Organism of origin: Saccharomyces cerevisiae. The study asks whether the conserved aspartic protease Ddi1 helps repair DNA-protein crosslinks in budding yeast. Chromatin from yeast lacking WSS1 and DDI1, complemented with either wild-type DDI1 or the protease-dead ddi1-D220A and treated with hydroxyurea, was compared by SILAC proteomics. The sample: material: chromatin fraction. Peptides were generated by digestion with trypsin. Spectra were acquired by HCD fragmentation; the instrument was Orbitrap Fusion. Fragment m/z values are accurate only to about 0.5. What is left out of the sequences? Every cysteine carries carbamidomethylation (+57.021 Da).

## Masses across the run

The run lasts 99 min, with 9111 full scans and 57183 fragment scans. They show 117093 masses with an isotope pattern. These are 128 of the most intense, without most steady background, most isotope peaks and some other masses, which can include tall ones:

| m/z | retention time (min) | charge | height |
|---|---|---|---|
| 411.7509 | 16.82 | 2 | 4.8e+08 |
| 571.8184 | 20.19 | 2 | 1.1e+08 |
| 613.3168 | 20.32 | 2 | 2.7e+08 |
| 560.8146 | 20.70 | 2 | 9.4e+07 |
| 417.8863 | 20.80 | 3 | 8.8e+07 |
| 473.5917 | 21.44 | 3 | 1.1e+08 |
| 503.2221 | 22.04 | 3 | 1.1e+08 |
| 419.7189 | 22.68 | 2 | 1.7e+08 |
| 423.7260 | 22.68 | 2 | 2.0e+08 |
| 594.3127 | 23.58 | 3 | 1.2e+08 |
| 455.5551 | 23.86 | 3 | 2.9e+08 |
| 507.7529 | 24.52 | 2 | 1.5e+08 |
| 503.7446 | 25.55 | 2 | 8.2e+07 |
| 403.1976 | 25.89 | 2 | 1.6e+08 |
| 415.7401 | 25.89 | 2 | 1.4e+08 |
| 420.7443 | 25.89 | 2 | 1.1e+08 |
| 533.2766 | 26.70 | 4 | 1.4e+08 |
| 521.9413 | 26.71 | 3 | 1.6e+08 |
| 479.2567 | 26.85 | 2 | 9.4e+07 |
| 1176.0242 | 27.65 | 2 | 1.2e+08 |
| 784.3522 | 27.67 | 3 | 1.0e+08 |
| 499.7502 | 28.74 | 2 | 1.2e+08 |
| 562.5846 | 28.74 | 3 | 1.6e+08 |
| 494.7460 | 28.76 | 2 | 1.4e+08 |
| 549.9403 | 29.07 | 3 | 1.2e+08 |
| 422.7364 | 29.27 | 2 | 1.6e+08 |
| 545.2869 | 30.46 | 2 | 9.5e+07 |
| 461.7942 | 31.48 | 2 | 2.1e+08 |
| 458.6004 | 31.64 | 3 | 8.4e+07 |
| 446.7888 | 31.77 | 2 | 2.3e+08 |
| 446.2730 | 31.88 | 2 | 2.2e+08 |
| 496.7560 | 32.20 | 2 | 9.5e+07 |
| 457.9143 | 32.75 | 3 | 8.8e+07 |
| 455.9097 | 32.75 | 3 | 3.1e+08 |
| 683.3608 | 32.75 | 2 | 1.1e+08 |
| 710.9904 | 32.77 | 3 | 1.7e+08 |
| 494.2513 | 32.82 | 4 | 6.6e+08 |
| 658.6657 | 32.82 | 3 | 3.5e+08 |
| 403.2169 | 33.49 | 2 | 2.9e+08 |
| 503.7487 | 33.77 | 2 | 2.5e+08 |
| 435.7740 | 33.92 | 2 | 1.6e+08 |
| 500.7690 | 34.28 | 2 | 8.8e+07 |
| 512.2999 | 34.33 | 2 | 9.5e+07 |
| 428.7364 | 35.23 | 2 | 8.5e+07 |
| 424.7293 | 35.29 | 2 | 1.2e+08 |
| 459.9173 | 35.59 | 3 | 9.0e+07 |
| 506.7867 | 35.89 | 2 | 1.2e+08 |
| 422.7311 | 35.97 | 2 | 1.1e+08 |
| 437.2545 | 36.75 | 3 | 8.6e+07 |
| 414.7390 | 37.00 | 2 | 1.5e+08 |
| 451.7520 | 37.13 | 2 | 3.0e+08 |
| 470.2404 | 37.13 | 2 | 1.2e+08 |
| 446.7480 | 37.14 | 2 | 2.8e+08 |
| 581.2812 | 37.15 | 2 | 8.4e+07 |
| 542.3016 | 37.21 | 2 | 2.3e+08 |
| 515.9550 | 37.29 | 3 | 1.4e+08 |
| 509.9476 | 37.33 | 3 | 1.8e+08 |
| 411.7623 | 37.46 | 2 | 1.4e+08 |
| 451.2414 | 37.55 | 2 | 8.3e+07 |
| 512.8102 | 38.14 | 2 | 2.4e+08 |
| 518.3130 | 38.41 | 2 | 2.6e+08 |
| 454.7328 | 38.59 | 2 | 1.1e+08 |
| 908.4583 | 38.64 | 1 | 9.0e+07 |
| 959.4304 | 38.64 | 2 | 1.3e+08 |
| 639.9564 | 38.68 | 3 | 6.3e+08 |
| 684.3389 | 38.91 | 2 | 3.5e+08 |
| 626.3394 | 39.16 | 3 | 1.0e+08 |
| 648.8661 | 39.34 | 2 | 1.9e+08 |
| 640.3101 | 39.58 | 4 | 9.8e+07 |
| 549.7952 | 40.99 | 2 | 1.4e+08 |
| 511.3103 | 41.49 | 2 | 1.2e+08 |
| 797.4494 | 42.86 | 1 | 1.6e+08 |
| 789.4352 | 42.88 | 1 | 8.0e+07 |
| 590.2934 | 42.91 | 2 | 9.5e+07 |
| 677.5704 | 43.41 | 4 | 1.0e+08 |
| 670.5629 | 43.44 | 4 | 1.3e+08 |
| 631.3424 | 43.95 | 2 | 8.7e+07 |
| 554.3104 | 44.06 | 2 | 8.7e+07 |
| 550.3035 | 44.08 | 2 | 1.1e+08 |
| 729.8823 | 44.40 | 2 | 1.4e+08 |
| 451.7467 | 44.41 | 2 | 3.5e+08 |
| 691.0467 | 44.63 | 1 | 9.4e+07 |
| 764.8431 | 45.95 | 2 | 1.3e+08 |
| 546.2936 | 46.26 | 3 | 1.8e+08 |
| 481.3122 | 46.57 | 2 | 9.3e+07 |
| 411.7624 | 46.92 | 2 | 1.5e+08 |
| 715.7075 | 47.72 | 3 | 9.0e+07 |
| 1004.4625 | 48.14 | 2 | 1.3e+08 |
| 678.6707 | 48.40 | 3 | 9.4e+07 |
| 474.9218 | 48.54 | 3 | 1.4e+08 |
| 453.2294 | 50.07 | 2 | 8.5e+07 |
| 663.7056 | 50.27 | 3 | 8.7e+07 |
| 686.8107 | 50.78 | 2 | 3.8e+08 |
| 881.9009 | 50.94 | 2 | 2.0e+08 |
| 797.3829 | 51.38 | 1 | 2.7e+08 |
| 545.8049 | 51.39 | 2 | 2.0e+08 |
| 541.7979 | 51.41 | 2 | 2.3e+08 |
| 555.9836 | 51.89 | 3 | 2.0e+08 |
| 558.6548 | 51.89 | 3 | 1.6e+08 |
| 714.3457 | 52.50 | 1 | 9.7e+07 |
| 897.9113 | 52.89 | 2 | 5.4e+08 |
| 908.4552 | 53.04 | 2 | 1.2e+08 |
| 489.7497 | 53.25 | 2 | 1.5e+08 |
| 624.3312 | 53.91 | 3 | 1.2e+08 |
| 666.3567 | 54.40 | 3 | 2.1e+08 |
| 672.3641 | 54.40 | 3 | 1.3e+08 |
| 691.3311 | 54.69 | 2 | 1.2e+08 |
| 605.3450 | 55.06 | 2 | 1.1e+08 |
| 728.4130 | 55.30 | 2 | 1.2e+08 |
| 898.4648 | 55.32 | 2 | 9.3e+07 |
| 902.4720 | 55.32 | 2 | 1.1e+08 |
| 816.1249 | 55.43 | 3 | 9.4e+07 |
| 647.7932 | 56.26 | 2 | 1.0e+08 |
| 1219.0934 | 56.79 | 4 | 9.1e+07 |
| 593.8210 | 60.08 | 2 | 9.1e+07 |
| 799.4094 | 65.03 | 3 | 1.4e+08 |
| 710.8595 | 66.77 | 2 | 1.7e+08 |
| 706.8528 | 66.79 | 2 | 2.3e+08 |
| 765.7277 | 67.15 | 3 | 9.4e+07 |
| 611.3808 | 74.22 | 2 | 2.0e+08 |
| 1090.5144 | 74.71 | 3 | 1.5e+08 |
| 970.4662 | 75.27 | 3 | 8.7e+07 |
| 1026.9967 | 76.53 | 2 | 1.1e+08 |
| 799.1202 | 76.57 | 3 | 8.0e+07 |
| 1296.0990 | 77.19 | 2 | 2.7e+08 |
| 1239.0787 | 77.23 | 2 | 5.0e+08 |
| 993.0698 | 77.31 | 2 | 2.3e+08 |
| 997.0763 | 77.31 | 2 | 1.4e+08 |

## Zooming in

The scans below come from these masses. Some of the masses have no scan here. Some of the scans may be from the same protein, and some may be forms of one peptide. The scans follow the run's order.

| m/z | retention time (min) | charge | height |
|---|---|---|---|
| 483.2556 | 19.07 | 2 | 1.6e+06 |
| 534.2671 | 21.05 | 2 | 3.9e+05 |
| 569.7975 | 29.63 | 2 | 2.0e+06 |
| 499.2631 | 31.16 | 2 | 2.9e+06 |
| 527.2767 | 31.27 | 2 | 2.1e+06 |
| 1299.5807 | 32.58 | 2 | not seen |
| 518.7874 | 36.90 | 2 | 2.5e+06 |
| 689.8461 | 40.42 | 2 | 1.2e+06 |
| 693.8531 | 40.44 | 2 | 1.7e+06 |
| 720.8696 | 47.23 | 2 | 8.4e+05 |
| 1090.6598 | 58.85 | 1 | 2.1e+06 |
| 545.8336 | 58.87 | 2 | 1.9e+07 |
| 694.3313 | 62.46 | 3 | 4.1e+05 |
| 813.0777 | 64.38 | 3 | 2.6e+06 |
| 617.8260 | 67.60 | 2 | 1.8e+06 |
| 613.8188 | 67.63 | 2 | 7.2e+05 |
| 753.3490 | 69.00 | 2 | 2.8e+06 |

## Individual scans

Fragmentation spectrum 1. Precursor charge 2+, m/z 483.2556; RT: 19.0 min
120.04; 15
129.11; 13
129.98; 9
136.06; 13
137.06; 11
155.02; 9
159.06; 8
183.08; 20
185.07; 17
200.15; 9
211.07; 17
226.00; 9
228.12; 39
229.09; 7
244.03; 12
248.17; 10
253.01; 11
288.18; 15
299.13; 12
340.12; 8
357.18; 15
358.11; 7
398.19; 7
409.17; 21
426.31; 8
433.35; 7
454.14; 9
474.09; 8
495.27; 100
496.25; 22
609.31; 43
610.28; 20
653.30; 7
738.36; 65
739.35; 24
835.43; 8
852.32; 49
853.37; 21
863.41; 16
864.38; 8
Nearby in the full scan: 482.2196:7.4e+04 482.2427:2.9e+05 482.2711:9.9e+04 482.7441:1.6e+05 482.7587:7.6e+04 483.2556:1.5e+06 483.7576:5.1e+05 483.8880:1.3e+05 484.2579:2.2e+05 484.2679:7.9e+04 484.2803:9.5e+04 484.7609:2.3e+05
Match: INENPVNR[Label:13C(6)15N(4)] (0.99)
Protein: Cytosolic neutral trehalase (NTH1, P32356)
Peak labels:
y1 185.07
y2 299.13
y3 398.19
y4 495.27
y4(2+) 248.17
y5 609.31
y6 738.36
y7 852.32
b2 228.12
b3 357.18
y7-NH3 835.43
b2-NH3 211.07
b3-NH3 340.12
b4-NH3 454.14
a2 200.15
precursor-H2O(2+) 474.09
y4 13C 496.25
y5 13C 610.28
y6 13C 739.35
y7 13C 853.37

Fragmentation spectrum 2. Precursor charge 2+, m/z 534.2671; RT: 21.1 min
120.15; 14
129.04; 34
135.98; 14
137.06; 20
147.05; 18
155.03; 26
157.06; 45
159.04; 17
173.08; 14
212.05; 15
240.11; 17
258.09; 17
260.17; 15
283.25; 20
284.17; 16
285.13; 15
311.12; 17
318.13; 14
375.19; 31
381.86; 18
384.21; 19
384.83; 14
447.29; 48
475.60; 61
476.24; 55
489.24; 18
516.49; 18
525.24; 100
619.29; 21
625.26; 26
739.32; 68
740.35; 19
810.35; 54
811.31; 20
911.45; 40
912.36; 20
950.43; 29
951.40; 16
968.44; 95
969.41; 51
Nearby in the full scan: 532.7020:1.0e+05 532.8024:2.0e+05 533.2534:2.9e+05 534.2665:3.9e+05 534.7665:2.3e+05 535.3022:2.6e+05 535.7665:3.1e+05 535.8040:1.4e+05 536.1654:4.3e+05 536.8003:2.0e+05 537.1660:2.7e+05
Match: VGTANSYGYK[Label:13C(6)15N(2)] (0.99)
Protein: Cytosolic neutral trehalase (NTH1, P32356)
Peak labels:
y1 155.03
y2 318.13
y3 375.19
y5 625.26
y6 739.32
y7 810.35
y8 911.45
y9 968.44
b2 157.06
b3 258.09
y1-H2O 137.06
y9-H2O 950.43
b3-H2O 240.11
b4-H2O 311.12
a2 129.04
precursor-H2O(2+) 525.24
immonium Y 135.98
y6 13C 740.35
y7 13C 811.31
y8 13C 912.36
y9 13C 969.41

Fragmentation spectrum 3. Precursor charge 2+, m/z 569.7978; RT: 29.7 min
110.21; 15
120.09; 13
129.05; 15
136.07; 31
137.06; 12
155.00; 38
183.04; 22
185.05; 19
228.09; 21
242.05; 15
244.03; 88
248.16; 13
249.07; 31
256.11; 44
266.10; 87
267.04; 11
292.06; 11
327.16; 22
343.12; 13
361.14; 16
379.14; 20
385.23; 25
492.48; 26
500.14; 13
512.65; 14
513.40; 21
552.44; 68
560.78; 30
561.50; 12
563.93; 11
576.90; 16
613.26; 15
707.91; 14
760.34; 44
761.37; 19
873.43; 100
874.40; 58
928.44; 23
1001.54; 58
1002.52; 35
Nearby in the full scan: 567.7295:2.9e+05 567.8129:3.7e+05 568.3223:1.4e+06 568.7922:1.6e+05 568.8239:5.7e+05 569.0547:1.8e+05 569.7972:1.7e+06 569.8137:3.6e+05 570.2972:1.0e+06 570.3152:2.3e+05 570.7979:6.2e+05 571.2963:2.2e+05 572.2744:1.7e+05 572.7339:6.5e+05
Match: HQIFLDEAR[Label:13C(6)15N(4)] (0.99)
Protein: Cytosolic neutral trehalase (NTH1, P32356) (or a close relative)
Peak labels:
y1 185.05
y2 256.11
y3 385.23
y4 500.14
y5 613.26
y6 760.34
y7 873.43
y8 1001.54
b2 266.10
b3 379.14
b2-H2O 248.16
b2-NH3 249.07
b3-H2O 361.14
precursor-H2O(2+) 560.78
immonium F 120.09
y6 13C 761.37
y7 13C 874.40
y8 13C 1002.52

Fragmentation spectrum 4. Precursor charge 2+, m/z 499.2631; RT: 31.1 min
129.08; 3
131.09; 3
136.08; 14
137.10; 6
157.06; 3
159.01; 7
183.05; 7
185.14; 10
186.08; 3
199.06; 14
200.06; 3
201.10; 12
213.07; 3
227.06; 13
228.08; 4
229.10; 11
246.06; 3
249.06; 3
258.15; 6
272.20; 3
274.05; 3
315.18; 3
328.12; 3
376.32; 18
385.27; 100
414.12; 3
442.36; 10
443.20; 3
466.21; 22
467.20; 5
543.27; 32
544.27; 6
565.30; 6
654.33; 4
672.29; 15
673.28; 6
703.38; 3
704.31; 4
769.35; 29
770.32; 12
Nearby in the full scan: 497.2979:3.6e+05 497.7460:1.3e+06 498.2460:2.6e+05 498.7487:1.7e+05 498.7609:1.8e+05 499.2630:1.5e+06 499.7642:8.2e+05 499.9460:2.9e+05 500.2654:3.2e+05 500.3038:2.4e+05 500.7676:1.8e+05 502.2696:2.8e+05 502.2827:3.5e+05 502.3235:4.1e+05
Match: LDPETGLSR[Label:13C(6)15N(4)] (0.99)
Protein: Cytosolic neutral trehalase (NTH1, P32356)
Peak labels:
y1 185.14
y3 385.27
y4 442.36
y5 543.27
y6 672.29
y7 769.35
b2 229.10
y6-H2O 654.33
y7-H2O(2+) 376.32
a2 201.10
y4 13C 443.20
y5 13C 544.27
y6 13C 673.28
y7 13C 770.32

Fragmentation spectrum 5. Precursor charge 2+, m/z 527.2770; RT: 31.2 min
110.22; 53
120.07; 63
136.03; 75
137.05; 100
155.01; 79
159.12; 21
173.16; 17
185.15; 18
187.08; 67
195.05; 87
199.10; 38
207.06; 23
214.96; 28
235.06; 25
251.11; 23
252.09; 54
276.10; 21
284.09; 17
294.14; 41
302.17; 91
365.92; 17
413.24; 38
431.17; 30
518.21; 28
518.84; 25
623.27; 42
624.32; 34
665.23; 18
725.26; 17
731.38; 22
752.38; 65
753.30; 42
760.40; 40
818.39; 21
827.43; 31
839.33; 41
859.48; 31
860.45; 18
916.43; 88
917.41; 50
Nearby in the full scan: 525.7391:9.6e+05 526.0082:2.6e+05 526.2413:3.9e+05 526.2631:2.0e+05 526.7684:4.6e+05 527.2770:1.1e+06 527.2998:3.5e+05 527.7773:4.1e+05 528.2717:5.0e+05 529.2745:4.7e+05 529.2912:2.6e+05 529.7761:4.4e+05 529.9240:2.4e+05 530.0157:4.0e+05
Match: HGVTLDEFK[Label:13C(6)15N(2)] (0.99)
Protein: Cytosolic neutral trehalase (NTH1, P32356)
Peak labels:
y1 155.01
y2 302.17
y3 431.17
y6 760.40
y7 859.48
y8 916.43
b2 195.05
b3 294.14
b6 623.27
b7 752.38
y1-H2O 137.05
y2-H2O 284.09
b3-H2O 276.10
precursor-H2O(2+) 518.21
immonium F 120.07
y7 13C 860.45
y8 13C 917.41

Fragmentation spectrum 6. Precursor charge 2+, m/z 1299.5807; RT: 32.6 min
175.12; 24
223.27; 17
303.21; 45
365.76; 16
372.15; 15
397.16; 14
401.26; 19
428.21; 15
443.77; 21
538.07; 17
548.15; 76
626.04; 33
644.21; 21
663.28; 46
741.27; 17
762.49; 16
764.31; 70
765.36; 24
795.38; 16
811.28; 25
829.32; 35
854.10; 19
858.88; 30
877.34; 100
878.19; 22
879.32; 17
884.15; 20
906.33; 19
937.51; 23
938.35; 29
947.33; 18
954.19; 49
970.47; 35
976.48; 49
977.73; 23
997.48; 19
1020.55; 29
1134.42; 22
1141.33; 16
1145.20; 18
Match: ENAGSNANATSSGSTDSAVITDGTSGAR (0.90)
Protein: Transcriptional regulator MIT1 (MIT1, P40002)
Peak labels:
y1 175.12
y3 303.21
y6 548.15
y7 663.28
y8 764.31
y9 877.34
y10 976.48
y12 1134.42
b4 372.15
b7 644.21
b9 829.32
b8-NH3 741.27
b9-H2O 811.28
y8 13C 765.36
y9 13C 878.19

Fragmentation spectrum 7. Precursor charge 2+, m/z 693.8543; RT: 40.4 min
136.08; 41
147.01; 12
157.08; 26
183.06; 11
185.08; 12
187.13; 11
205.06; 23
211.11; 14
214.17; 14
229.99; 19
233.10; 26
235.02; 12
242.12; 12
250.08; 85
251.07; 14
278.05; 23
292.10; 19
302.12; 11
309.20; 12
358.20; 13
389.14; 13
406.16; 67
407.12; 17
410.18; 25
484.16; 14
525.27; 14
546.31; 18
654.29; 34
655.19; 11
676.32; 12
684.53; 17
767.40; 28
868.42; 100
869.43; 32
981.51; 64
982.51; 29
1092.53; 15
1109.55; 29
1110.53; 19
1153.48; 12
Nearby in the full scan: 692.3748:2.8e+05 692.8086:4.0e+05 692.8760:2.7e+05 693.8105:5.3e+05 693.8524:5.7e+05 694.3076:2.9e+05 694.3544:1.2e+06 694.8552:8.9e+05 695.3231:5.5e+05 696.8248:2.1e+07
Match: NYQITIEDTGPK[Label:13C(6)15N(2)] (0.99)
Protein: Cytosolic neutral trehalase (NTH1, P32356)
Peak labels:
y3 309.20
y4 410.18
y5 525.27
y6 654.29
y7 767.40
y8 868.42
y9 981.51
y10 1109.55
b2 278.05
b3 406.16
y3-NH3 292.10
y10-NH3 1092.53
y10-H2O(2+) 546.31
b3-NH3 389.14
a2 250.08
immonium Y 136.08
b3 13C 407.12
y6 13C 655.19
y8 13C 869.43
y9 13C 982.51
y10 13C 1110.53

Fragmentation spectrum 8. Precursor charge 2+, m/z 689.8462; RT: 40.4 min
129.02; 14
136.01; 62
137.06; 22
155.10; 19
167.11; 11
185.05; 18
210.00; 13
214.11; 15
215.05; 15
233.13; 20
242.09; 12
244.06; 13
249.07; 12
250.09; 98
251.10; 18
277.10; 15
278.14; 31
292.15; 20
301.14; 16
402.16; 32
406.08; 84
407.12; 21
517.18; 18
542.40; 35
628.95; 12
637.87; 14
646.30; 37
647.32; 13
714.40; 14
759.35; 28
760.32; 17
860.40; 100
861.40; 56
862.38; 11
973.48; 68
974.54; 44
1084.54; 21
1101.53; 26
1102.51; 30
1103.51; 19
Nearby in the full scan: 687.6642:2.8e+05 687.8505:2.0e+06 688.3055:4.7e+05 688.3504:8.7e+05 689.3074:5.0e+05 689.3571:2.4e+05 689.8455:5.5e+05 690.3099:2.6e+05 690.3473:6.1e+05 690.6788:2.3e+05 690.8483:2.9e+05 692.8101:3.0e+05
Against scan 7, the neutral mass is about 8.02 Da lighter. The peaks in common include that scan's b2 and b3. Moved by the same mass: that scan's y3 to 301.14, y4 to 402.16, y5 to 517.18, y6 to 646.30, y7 to 759.35.
Match: NYQITIEDTGPK (0.99)
Protein: Cytosolic neutral trehalase (NTH1, P32356)
Peak labels:
y2 244.06
y3 301.14
y4 402.16
y5 517.18
y6 646.30
y7 759.35
y8 860.40
y9 973.48
y10 1101.53
b2 278.14
b3 406.08
y1-H2O 129.02
y10-NH3 1084.54
y10-H2O(2+) 542.40
a2 250.09
immonium Y 136.01
b3 13C 407.12
y6 13C 647.32
y7 13C 760.32
y8 13C 861.40
y9 13C 974.54

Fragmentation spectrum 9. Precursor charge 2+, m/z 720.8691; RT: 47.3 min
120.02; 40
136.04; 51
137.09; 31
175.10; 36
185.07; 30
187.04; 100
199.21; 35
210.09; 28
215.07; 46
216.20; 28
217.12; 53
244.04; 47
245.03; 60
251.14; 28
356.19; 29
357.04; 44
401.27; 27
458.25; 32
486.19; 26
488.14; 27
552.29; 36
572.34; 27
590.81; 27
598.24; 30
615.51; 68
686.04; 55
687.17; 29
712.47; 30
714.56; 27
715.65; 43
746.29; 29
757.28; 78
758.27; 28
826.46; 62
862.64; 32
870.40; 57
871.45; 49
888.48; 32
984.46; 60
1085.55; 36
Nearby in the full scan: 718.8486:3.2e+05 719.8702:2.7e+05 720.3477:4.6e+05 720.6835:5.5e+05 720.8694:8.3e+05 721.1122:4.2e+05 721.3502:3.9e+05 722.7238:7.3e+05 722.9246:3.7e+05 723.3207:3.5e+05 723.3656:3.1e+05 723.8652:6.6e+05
Match: TLNELLAAEDTDK[Label:13C(6)15N(2)] (0.99)
Protein: Cytosolic neutral trehalase (NTH1, P32356)
Peak labels:
y4 486.19
y7 757.28
y8 870.40
b2 215.07
b4 458.25
b8 826.46
y5-NH3 598.24
a2 187.04
y7 13C 758.27

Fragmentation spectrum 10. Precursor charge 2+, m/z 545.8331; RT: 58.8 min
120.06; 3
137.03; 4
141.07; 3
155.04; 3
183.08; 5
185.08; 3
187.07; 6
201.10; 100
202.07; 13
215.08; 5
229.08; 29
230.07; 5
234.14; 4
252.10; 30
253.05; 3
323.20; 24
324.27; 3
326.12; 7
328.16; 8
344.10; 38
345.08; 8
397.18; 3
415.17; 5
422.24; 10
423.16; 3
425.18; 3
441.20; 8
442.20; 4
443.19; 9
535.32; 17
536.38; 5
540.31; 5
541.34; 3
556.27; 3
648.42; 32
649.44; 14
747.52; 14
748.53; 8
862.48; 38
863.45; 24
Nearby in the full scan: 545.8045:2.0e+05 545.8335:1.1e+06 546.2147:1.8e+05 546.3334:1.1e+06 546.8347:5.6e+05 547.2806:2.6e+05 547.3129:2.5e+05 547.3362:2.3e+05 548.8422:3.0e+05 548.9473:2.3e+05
Match: DLDVILVAPK[Label:13C(6)15N(2)] (0.99)
Protein: Ketol-acid reductoisomerase, mitochondrial (ILV5, P06168)
Peak labels:
y1 155.04
y2 252.10
y3 323.20
y4 422.24
y5 535.32
y6 648.42
y7 747.52
y8 862.48
b2 229.08
b3 344.10
b4 443.19
b5 556.27
y1-H2O 137.03
y2-H2O 234.14
b3-H2O 326.12
b4-H2O 425.18
a2 201.10
a4 415.17
y4 13C 423.16
y5 13C 536.38
y6 13C 649.44
y7 13C 748.53
y8 13C 863.45

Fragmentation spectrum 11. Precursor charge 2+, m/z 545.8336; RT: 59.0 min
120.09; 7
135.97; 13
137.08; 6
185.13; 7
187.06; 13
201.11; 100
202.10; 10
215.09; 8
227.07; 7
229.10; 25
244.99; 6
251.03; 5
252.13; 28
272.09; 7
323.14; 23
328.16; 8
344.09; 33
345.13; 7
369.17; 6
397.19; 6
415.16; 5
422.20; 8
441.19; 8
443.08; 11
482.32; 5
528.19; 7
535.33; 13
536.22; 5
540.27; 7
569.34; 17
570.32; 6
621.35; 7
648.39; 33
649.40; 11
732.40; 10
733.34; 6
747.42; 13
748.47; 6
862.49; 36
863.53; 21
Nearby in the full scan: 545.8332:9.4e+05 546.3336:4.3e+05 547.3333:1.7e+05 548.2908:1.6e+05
Same precursor as scan 10 and at about the same time. Recurring here: scan 10's b4, y2, y3, y4, y5, y6, y7 and y8.
Match: DLDVILVAPK[Label:13C(6)15N(2)] (0.99)
Protein: Ketol-acid reductoisomerase, mitochondrial (ILV5, P06168)
Peak labels:
y2 252.13
y3 323.14
y4 422.20
y5 535.33
y6 648.39
y7 747.42
y8 862.49
b2 229.10
b3 344.09
b4 443.08
a2 201.11
a4 415.16
a5 528.19
y5 13C 536.22
y6 13C 649.40
y7 13C 748.47
y8 13C 863.53

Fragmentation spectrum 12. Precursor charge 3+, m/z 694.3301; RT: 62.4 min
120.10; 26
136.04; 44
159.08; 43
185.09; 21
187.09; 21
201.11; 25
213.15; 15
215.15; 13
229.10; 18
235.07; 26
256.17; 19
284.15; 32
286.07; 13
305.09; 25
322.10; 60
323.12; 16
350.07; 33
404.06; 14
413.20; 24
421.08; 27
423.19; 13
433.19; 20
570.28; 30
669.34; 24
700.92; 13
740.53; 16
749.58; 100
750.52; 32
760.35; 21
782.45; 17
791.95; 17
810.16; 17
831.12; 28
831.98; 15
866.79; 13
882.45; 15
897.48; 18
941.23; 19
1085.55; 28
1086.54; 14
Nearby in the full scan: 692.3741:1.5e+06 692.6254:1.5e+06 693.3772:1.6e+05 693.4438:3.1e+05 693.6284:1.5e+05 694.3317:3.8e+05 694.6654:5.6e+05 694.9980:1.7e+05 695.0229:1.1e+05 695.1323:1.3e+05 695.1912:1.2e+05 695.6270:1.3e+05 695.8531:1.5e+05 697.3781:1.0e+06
Match: WYAYPWESTDIVFHTR[Label:13C(6)15N(4)] (0.99)
Protein: Hypoxanthine-guanine phosphoribosyltransferase (HPT1, Q04178)
Peak labels:
y1 185.09
y2 286.07
y3 423.19
y4 570.28
y5 669.34
y6 782.45
y7 897.48
y9 1085.55
y11(2+) 700.92
y12(2+) 749.58
y13(2+) 831.12
y14(2+) 866.79
b2 350.07
b3 421.08
y12-H2O(2+) 740.53
a2 322.10
immonium F 120.10
immonium Y 136.04
immonium W 159.08
y9 13C 1086.54

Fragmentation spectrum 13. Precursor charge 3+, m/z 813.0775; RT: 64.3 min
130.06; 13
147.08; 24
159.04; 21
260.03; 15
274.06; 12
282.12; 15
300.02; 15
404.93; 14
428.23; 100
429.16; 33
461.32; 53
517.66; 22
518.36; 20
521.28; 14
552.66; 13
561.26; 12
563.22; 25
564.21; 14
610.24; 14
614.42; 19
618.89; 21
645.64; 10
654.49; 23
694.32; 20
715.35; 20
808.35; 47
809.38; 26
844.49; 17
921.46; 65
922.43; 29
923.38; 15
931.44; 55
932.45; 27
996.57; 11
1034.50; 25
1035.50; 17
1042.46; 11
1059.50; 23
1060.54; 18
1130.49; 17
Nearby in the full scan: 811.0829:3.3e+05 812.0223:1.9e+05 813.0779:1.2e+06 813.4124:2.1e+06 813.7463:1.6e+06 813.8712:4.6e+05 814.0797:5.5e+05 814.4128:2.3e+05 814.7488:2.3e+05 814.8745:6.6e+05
Match: RGSYVMNLLSDAAQSETWPAIK (0.99)
Protein: Ketol-acid reductoisomerase, mitochondrial (ILV5, P06168)
Peak labels:
y1 147.08
y2 260.03
y4 428.23
y5 614.42
y6 715.35
y7 844.49
y8 931.44
y9 1059.50
y10 1130.49
b5 563.22
b5(2+) 282.12
b6 694.32
b7 808.35
b7(2+) 404.93
b8 921.46
b8(2+) 461.32
b9 1034.50
b9(2+) 517.66
b10(2+) 561.26
b11(2+) 618.89
b12(2+) 654.49
y1-NH3 130.06
y9-NH3 1042.46
b18-H2O(2+) 996.57
b11-NH3(2+) or b11-H2O(2+) 610.24
immonium W 159.04
y4 13C 429.16
b7 13C 809.38
b8 13C 922.43
y8 13C 932.45
b9 13C 1035.50
y9 13C 1060.54

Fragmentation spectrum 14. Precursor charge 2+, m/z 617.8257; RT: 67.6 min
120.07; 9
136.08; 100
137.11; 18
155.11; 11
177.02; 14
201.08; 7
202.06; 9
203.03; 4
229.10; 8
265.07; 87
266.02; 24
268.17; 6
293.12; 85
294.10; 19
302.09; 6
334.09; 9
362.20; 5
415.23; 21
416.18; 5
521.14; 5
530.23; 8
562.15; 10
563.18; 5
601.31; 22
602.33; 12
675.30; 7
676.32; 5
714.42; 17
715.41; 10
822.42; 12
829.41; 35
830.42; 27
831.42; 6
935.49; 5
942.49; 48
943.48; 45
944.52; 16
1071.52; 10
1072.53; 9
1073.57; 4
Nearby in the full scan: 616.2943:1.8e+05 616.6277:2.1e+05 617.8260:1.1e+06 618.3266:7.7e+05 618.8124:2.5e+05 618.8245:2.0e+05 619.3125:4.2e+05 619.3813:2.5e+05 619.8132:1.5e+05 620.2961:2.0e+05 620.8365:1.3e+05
Match: YEIDIADFIK[Label:13C(6)15N(2)] (0.99)
Protein: Cytosolic neutral trehalase (NTH1, P32356)
Peak labels:
y1 155.11
y2 268.17
y3 415.23
y4 530.23
y5 601.31
y6 714.42
y7 829.41
y8 942.49
y9 1071.52
b2 293.12
b4 521.14
a2 265.07
immonium F 120.07
y3 13C 416.18
y6 13C 715.41

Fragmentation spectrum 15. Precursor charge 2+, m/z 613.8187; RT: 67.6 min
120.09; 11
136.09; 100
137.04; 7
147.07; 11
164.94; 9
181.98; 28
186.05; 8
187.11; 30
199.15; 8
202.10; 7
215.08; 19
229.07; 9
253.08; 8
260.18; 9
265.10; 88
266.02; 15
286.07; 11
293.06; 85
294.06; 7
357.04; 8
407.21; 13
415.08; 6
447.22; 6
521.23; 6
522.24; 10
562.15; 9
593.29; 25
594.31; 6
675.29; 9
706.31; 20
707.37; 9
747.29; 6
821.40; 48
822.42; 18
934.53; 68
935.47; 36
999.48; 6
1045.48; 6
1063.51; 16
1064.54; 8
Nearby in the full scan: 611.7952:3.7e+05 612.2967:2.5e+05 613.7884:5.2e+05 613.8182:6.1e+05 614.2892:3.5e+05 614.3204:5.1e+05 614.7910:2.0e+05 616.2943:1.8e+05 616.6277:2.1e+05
Against scan 14, the neutral mass is about 8.01 Da lighter. Shared peaks include scan 14's b2 and b4. Shifted by that mass: that scan's y1 to 147.07, y2 to 260.18, y3 to 407.21, y4 to 522.24, y5 to 593.29.
Match: YEIDIADFIK (0.99)
Protein: Cytosolic neutral trehalase (NTH1, P32356)
Peak labels:
y1 147.07
y2 260.18
y3 407.21
y4 522.24
y5 593.29
y6 706.31
y7 821.40
y8 934.53
y9 1063.51
b2 293.06
b4 521.23
y9-H2O 1045.48
a2 265.10
immonium F 120.09
y5 13C 594.31
y6 13C 707.37
y7 13C 822.42
y8 13C 935.47
y9 13C 1064.54

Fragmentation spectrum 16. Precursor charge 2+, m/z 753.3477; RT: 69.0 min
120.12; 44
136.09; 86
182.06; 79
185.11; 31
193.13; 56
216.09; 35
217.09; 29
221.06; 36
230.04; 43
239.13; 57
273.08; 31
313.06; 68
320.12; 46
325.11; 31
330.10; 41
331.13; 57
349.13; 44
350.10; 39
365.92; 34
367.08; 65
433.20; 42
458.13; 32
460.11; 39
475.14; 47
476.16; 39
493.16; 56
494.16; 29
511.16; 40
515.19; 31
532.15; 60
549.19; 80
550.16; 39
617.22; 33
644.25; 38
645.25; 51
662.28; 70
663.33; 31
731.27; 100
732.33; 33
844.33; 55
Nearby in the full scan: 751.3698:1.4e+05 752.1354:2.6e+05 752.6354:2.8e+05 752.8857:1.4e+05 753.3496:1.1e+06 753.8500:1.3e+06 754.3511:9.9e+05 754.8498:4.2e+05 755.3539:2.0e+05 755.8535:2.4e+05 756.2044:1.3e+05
Match: NDTFALIGYGSQGY (0.99)
Protein: Ketol-acid reductoisomerase, mitochondrial (ILV5, P06168)
Peak labels:
y1 182.06
y2 239.13
y3 367.08
y5 511.16
y7 731.27
y8 844.33
b2 230.04
b3 331.13
b5 549.19
b6 662.28
y2-H2O 221.06
y3-H2O 349.13
b3-H2O 313.06
b4-H2O 460.11
b5-NH3 532.15
b6-H2O 644.25
b6-NH3 645.25
immonium F 120.12
immonium Y 136.09
b5 13C 550.16
b6 13C 663.33
y7 13C 732.33

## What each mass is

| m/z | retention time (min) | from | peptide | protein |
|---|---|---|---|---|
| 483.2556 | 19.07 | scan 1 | INENPVNR[Label:13C(6)15N(4)] | NTH1 |
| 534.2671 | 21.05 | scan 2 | VGTANSYGYK[Label:13C(6)15N(2)] | NTH1 |
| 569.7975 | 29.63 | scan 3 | HQIFLDEAR[Label:13C(6)15N(4)] | NTH1 (or a close relative) |
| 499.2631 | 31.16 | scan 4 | LDPETGLSR[Label:13C(6)15N(4)] | NTH1 |
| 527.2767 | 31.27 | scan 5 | HGVTLDEFK[Label:13C(6)15N(2)] | NTH1 |
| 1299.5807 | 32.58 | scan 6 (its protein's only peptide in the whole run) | ENAGSNANATSSGSTDSAVITDGTSGAR | MIT1 (rests on one peptide) |
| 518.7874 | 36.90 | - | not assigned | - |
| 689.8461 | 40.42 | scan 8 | NYQITIEDTGPK | NTH1 |
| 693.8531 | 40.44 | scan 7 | NYQITIEDTGPK[Label:13C(6)15N(2)] | NTH1 |
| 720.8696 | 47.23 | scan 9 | TLNELLAAEDTDK[Label:13C(6)15N(2)] | NTH1 |
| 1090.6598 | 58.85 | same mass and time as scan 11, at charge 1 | DLDVILVAPK[Label:13C(6)15N(2)] | ILV5 |
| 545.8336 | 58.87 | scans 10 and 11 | DLDVILVAPK[Label:13C(6)15N(2)] | ILV5 |
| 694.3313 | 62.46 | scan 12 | WYAYPWESTDIVFHTR[Label:13C(6)15N(4)] | HPT1 |
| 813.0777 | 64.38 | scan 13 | RGSYVMNLLSDAAQSETWPAIK | ILV5 |
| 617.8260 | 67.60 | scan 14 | YEIDIADFIK[Label:13C(6)15N(2)] | NTH1 |
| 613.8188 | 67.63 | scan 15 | YEIDIADFIK | NTH1 |
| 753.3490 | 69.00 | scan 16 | NDTFALIGYGSQGY | ILV5 |

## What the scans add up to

- Scans 1, 2, 3, 4, 5, 7, 8, 9, 14 and 15: 8 peptides of Cytosolic neutral trehalase (NTH1, P32356). These scans cover residues 105-129, 133-142, 168-184, 405-413, 441-449 and 502-511 of its 751 residues. 1 of the peptides could also come from a close relative.
- Scans 10, 11, 13 and 16: 3 peptides of Ketol-acid reductoisomerase, mitochondrial (ILV5, P06168). These scans cover residues 77-90, 137-158 and 188-197 of its 395 residues.